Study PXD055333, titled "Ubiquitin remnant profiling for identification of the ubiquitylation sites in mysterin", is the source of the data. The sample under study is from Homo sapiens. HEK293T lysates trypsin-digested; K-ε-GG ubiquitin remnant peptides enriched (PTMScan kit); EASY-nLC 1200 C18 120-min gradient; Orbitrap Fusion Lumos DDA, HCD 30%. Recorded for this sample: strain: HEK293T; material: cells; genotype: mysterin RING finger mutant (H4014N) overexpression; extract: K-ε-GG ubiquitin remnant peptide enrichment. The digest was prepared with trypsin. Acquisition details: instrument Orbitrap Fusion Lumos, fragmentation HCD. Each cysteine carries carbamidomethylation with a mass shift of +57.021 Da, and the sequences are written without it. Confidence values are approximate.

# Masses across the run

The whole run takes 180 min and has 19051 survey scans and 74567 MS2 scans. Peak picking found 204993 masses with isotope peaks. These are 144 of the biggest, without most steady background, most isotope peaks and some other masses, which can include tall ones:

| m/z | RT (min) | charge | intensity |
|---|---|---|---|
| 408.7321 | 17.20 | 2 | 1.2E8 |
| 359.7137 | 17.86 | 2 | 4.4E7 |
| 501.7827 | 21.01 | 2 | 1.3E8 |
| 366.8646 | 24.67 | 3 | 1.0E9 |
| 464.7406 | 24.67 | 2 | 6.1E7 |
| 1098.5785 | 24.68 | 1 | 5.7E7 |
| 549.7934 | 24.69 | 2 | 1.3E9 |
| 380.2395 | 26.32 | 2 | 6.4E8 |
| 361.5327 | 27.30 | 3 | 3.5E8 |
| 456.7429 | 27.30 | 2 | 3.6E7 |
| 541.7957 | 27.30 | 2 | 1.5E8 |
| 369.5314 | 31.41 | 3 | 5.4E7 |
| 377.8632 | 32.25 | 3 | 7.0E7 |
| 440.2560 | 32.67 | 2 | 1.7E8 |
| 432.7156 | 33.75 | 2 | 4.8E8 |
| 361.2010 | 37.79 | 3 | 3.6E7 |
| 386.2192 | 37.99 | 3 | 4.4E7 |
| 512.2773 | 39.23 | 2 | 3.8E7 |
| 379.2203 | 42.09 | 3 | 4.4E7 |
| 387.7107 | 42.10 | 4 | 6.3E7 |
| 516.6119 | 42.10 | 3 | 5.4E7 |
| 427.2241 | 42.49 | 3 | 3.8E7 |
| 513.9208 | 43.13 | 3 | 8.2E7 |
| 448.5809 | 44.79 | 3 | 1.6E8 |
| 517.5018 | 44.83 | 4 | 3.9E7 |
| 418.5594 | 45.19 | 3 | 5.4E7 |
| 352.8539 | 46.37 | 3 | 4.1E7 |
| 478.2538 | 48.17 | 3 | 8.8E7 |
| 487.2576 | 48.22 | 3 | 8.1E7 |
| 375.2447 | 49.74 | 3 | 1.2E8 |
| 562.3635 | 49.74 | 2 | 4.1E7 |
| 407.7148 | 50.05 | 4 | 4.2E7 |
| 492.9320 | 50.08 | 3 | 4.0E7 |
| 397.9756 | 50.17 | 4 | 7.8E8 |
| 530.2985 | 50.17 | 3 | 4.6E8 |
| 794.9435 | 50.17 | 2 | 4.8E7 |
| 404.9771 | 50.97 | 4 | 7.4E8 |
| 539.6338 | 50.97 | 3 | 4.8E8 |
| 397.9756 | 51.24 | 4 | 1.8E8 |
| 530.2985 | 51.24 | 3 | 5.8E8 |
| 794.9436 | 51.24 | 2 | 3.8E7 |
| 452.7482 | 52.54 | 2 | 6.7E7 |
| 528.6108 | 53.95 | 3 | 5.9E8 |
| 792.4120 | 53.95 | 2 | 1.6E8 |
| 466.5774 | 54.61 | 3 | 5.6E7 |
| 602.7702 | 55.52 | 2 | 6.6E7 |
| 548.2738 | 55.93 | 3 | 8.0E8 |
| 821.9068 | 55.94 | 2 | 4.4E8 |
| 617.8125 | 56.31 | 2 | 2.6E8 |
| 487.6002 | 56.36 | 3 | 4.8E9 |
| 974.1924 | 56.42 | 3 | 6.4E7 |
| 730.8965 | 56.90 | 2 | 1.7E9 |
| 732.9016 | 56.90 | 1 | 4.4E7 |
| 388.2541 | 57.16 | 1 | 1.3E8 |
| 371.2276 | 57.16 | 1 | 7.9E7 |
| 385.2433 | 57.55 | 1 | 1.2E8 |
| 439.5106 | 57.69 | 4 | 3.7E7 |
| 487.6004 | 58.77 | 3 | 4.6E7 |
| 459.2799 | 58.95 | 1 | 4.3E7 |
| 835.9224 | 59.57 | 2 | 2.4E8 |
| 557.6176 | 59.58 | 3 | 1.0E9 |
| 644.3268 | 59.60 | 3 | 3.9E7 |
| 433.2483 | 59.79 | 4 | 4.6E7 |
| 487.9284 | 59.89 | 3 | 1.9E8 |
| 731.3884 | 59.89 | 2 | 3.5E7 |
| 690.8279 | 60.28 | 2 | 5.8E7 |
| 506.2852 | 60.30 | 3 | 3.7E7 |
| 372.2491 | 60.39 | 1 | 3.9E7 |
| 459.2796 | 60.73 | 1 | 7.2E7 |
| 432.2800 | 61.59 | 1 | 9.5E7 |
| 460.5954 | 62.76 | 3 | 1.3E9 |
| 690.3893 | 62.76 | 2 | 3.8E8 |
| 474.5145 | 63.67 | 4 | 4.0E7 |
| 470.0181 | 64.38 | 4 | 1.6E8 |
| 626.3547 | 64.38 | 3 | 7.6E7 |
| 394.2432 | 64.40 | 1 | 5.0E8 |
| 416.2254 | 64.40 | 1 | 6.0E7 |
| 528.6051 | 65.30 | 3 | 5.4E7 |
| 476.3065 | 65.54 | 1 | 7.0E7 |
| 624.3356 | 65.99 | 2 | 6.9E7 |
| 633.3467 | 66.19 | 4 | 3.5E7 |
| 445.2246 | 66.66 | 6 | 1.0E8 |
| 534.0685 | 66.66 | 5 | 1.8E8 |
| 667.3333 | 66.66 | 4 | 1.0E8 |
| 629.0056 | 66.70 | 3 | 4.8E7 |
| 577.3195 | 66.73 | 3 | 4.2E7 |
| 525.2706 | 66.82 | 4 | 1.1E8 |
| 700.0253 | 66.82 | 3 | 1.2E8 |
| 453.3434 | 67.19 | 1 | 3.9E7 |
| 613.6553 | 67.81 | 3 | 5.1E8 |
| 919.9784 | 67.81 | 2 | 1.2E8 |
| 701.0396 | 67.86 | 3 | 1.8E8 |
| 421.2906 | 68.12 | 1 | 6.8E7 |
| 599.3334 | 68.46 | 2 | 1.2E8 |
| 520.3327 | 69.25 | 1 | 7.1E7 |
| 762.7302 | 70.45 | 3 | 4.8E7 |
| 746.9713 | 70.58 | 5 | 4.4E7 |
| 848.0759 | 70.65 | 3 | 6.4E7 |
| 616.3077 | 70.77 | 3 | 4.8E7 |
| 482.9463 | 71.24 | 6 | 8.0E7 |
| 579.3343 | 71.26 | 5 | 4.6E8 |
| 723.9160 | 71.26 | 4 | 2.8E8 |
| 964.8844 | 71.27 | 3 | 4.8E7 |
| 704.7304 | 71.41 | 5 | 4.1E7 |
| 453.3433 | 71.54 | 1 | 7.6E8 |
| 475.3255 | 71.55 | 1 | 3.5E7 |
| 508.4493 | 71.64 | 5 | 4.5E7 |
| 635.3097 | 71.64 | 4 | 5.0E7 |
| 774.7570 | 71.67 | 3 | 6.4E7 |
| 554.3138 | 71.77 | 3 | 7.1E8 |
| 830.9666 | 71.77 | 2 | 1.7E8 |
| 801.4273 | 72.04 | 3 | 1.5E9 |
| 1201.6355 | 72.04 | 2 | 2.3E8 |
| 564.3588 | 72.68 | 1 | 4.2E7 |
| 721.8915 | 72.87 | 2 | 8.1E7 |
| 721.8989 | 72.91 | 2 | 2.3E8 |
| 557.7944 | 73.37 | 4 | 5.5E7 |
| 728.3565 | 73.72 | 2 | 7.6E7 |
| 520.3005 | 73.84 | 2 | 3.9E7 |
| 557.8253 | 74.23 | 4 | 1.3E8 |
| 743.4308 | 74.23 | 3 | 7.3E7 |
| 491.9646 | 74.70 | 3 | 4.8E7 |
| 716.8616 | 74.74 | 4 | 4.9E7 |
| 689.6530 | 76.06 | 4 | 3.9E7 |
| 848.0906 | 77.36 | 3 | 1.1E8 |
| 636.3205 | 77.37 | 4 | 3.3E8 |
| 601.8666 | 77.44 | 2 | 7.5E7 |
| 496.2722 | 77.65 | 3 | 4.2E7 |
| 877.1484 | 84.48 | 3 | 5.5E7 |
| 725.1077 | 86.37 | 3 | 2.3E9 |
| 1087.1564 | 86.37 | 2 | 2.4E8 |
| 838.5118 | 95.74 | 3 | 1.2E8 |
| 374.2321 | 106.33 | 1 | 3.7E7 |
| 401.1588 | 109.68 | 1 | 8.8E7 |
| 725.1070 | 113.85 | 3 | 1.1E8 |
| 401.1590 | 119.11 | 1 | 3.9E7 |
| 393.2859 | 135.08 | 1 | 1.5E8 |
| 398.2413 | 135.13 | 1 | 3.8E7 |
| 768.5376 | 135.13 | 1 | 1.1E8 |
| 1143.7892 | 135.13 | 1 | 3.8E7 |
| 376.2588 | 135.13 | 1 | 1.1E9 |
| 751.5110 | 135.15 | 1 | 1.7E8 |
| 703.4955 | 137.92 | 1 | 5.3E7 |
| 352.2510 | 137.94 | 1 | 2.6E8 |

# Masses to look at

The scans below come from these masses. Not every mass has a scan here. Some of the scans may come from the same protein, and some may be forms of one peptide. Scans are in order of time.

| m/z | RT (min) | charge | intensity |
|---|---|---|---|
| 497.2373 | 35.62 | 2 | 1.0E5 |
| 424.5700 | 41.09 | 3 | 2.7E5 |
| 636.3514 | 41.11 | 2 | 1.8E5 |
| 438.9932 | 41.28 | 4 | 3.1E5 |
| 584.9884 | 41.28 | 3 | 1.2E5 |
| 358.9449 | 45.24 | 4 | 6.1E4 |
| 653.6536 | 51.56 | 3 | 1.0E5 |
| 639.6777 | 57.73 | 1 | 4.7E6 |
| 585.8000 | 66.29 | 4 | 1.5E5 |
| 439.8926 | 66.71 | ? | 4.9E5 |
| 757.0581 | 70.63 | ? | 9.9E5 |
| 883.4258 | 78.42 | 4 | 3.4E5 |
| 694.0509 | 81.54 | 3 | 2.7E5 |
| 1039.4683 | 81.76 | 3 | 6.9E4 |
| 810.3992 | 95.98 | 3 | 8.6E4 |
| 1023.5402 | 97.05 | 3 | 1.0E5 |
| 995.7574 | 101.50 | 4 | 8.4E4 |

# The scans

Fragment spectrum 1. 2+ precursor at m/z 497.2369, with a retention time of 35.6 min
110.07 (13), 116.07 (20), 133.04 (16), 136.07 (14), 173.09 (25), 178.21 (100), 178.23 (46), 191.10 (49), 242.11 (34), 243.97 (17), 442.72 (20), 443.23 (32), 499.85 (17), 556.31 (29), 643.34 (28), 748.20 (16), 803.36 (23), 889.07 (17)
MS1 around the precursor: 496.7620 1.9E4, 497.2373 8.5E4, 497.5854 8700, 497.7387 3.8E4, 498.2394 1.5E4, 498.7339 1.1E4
Candidate sequences: {"K(+114.04)EALSCTA": "secure"}
From: Inactive hydroxysteroid dehydrogenase-like protein 1 (HSDL1, Q3SXM5)
Peak annotations:
191.10  y2
443.23  b3
556.31  b4
643.34  b5
803.36  b6
173.09  y2-H2O
133.04  immonium C(cam)

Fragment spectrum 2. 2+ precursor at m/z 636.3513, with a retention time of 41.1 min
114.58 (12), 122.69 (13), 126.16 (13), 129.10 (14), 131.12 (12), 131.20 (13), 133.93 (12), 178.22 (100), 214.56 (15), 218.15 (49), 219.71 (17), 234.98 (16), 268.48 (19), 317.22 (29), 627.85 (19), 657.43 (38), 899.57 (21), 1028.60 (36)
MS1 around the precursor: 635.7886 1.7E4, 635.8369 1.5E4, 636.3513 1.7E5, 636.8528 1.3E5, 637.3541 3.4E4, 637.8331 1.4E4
Candidate sequences: {"NEEK(+114.04)LQVVAK": "secure"}
From: Inactive hydroxysteroid dehydrogenase-like protein 1 (HSDL1, Q3SXM5)
Peak annotations:
218.15  y2
317.22  y3
657.43  y6
899.57  y7
1028.60  y8
129.10  y1-H2O

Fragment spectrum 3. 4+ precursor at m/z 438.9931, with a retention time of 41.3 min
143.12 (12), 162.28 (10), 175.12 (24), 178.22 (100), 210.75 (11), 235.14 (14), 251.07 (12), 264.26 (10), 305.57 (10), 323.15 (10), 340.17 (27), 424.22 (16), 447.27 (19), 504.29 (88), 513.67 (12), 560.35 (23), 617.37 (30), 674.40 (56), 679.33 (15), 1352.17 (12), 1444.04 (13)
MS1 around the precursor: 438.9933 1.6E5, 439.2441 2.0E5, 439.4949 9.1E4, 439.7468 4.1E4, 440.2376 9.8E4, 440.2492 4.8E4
Candidate sequences: {"VYAHHAVSTLGISK(+114.04)R": "probable"}
From: Inactive hydroxysteroid dehydrogenase-like protein 1 (HSDL1, Q3SXM5)
Peak annotations:
175.12  y1
504.29  y3
617.37  y4
674.40  y5
679.33  b6
340.17  b6++
424.22  b8-H2O++
235.14  a2

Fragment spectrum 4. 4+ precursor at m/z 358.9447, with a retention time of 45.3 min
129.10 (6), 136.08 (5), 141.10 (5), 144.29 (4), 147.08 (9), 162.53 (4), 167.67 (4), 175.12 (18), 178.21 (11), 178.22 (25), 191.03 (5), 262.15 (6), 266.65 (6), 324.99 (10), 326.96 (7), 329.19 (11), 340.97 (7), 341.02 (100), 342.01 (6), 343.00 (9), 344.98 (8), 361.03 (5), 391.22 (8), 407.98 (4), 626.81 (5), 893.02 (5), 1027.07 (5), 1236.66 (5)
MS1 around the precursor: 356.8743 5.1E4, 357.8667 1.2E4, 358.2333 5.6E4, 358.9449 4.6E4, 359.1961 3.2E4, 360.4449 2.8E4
Candidate sequences: no peptide assigned

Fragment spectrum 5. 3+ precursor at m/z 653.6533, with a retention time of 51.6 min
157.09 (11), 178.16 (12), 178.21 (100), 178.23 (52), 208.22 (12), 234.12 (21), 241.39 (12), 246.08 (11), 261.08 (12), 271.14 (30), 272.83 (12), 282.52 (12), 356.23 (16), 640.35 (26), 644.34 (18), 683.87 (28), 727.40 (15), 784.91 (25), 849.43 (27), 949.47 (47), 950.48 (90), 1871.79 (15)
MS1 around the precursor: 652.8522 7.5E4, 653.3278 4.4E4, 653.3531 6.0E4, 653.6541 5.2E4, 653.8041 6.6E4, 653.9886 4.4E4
Candidate sequences: {"NFEDSSPETLEAHKIK(+114.04)": "uncertain", "NFEDSSPETLEAHK(+114.04)IK": "uncertain"}
Too few site-determining ions to place the modification firmly.
From: Importin-11 (IPO11, Q9UI26)
Peak annotations (best match):
640.35  y10++
683.87  y11++
727.40  y12++
784.91  y13++
849.43  y14++
234.12  a2

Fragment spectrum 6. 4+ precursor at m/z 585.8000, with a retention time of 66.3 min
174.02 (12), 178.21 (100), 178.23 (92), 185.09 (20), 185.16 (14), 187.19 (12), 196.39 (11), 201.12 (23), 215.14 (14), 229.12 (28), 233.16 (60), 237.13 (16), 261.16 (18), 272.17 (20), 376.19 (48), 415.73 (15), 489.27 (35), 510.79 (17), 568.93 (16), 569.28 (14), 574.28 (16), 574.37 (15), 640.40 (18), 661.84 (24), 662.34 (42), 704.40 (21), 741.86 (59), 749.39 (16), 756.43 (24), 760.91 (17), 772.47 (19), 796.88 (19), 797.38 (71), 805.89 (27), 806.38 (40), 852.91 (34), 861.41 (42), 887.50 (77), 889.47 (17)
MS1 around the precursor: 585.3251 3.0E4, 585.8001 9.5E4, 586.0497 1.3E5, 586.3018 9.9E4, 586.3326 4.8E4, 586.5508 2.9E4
Candidate sequences: {"FIDLLQQCTQEHAK(+114.04)EIPR": "probable"}
From: Spindle assembly abnormal protein 6 homolog (SASS6, Q6UVJ0)
Peak annotations:
272.17  y2
756.43  y5
661.84  y10++
741.86  y11++
805.89  y12++
261.16  b2
376.19  b3
489.27  b4
796.88  y12-H2O++
797.38  y12-NH3++
861.41  y13-NH3++
233.16  a2

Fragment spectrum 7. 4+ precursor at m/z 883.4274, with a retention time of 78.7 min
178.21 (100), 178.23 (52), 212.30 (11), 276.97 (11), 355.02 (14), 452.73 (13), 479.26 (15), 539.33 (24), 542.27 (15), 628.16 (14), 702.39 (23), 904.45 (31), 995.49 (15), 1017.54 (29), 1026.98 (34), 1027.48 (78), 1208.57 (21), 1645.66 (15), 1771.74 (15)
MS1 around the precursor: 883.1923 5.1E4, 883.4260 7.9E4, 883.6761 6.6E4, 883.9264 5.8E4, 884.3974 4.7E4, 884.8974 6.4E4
Candidate sequences: unassigned

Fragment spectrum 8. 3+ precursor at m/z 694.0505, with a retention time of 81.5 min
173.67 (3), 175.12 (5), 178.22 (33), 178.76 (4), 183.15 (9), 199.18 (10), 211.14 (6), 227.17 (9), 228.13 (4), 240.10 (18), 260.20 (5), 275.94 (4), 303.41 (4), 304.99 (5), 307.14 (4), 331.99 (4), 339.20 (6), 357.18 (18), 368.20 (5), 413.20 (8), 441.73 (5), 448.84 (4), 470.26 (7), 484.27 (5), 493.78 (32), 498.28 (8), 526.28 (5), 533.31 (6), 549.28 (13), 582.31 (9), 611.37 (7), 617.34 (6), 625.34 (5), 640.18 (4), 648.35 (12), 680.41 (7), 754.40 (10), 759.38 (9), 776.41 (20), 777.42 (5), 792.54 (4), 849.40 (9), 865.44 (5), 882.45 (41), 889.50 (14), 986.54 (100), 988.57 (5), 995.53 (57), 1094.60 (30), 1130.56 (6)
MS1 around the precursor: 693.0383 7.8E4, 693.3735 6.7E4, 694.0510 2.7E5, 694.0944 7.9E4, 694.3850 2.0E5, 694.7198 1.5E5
Candidate sequences: {"(+42.01)-SQVLFHQLVPLQVK(+114.04)CK": "secure"}
From: Spindle assembly abnormal protein 6 homolog (SASS6, Q6UVJ0)
Peak annotations:
307.14  y2
549.28  y3
648.35  y4
776.41  y5
889.50  y6
986.54  y7
493.78  y7++
357.18  b3
470.26  b4
617.34  b5
754.40  b6
882.45  b7
441.73  b7++
995.53  b8
498.28  b8++
1094.60  b9
759.38  y5-NH3
240.10  b2-H2O
183.15  int(PL-CO)
211.14  int(PL)
228.13  int(QV)
339.20  int(PLQ)
526.28  int(LFHQ)
680.41  int(PLQVK(+114.04))

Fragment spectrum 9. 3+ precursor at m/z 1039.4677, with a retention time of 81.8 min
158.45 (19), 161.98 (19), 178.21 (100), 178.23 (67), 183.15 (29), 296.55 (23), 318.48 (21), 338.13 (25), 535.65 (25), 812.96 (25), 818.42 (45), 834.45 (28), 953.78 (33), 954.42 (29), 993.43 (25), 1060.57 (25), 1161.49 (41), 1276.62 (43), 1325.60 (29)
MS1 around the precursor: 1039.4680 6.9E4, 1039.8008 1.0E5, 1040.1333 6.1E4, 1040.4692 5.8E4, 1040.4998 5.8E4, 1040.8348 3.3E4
Candidate sequences: unassigned

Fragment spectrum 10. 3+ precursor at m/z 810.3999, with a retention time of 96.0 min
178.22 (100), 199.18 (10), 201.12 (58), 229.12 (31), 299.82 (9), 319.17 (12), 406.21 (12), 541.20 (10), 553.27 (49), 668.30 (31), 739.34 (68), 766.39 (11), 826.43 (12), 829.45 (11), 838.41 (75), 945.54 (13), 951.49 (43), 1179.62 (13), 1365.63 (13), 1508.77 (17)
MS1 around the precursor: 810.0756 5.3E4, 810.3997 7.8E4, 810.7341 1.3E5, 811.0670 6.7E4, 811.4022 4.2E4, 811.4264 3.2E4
Candidate sequences: {"DIADTYK(+114.04)VETDIIVADFSSGR": "secure"}
From: Inactive hydroxysteroid dehydrogenase-like protein 1 (HSDL1, Q3SXM5)
Peak annotations:
319.17  y3
406.21  y4
553.27  y5
668.30  y6
739.34  y7
838.41  y8
951.49  y9
1179.62  y11
1508.77  y14
229.12  b2
1365.63  b11
201.12  a2

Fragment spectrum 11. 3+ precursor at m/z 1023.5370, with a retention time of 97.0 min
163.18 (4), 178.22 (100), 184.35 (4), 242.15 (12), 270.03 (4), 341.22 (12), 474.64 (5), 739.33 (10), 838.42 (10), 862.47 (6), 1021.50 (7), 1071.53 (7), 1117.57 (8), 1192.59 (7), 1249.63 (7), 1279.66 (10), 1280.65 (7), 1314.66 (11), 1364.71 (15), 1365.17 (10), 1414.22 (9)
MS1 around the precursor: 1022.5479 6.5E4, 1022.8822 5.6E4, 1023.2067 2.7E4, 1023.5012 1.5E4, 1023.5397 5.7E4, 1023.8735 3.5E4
Candidate sequences: {"LQVVAK(+114.04)DIADTYKVETDIIVADFSSGR selected as M+1": "uncertain", "LQVVAKDIADTYK(+114.04)VETDIIVADFSSGR selected as M+1": "outside chance"}
Too few site-determining ions to place the modification firmly.
From: Inactive hydroxysteroid dehydrogenase-like protein 1 (HSDL1, Q3SXM5), if the peptide is right
Peak annotations (best match):
739.33  y7
838.42  y8
1280.65  y12
1314.66  y23++
242.15  b2
341.22  b3
1249.63  b22-NH3++

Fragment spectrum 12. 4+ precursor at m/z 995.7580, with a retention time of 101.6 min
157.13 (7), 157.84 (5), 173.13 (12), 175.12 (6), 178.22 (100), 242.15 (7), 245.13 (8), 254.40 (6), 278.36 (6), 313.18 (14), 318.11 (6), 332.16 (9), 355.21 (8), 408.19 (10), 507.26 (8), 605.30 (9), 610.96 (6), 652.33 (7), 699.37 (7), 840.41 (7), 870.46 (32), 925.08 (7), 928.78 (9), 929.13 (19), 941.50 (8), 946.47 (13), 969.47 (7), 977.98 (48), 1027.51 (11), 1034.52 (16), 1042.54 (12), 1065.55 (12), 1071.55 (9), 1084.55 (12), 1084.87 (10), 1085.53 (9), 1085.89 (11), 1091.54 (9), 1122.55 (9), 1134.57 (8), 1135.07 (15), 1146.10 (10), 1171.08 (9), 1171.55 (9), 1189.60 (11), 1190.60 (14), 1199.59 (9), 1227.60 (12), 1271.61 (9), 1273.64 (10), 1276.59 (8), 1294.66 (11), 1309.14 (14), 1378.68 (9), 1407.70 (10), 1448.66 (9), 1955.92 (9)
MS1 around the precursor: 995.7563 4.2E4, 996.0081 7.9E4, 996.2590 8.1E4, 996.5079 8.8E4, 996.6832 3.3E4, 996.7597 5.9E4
Candidate sequences: {"ALQYEYASK(+114.04)GIFVQSLIPFYVATSM(+15.99)TAPSNFLHR": "probable"}
From: Inactive hydroxysteroid dehydrogenase-like protein 1 (HSDL1, Q3SXM5)
Peak annotations:
175.12  y1
870.46  y7
941.50  y8
1042.54  y9
1189.60  y10
1276.59  y11
977.98  y17++
652.33  y17+++
1034.52  y18++
1134.57  y20++
1071.55  y28+++
313.18  b3
605.30  b5
1171.55  y10-H2O
969.47  y17-NH3++
157.13  a2
408.19  int(PFY)
1135.07  y20++ isotope
1190.60  y10 isotope

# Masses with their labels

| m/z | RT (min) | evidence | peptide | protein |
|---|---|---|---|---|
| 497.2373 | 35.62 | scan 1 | K(+114.04)EALSCTA | HSDL1 |
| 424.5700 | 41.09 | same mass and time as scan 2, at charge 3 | NEEK(+114.04)LQVVAK | HSDL1 |
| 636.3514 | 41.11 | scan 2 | NEEK(+114.04)LQVVAK | HSDL1 |
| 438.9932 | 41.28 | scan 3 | VYAHHAVSTLGISK(+114.04)R | HSDL1 |
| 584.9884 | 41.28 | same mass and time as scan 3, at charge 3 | VYAHHAVSTLGISK(+114.04)R | HSDL1 |
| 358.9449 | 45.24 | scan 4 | unknown | - |
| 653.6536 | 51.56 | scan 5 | NFEDSSPETLEAHKIK(+114.04) (site uncertain) | IPO11 |
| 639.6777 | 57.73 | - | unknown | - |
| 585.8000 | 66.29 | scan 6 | FIDLLQQCTQEHAK(+114.04)EIPR | SASS6 |
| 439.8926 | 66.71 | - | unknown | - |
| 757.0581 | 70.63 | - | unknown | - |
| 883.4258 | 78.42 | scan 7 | unknown | - |
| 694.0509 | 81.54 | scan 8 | (+42.01)-SQVLFHQLVPLQVK(+114.04)CK | SASS6 |
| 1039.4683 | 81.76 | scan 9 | unknown | - |
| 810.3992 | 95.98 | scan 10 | DIADTYK(+114.04)VETDIIVADFSSGR | HSDL1 |
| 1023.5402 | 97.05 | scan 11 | LQVVAK(+114.04)DIADTYKVETDIIVADFSSGR selected as M+1 (only a guess) | HSDL1, if the peptide is right |
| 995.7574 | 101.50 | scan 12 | ALQYEYASK(+114.04)GIFVQSLIPFYVATSM(+15.99)TAPSNFLHR | HSDL1 |

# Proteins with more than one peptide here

- Scans 1, 2, 3, 10 and 12: 5 peptides of Inactive hydroxysteroid dehydrogenase-like protein 1 (HSDL1, Q3SXM5). These scans cover residues 100-130, 231-264, 274-288 and 323-330 of its 330 residues. Scan 11 may belong here too.
- Scans 6 and 8: 2 peptides of Spindle assembly abnormal protein 6 homolog (SASS6, Q6UVJ0). These scans cover residues 2-17 and 87-104 of its 657 residues.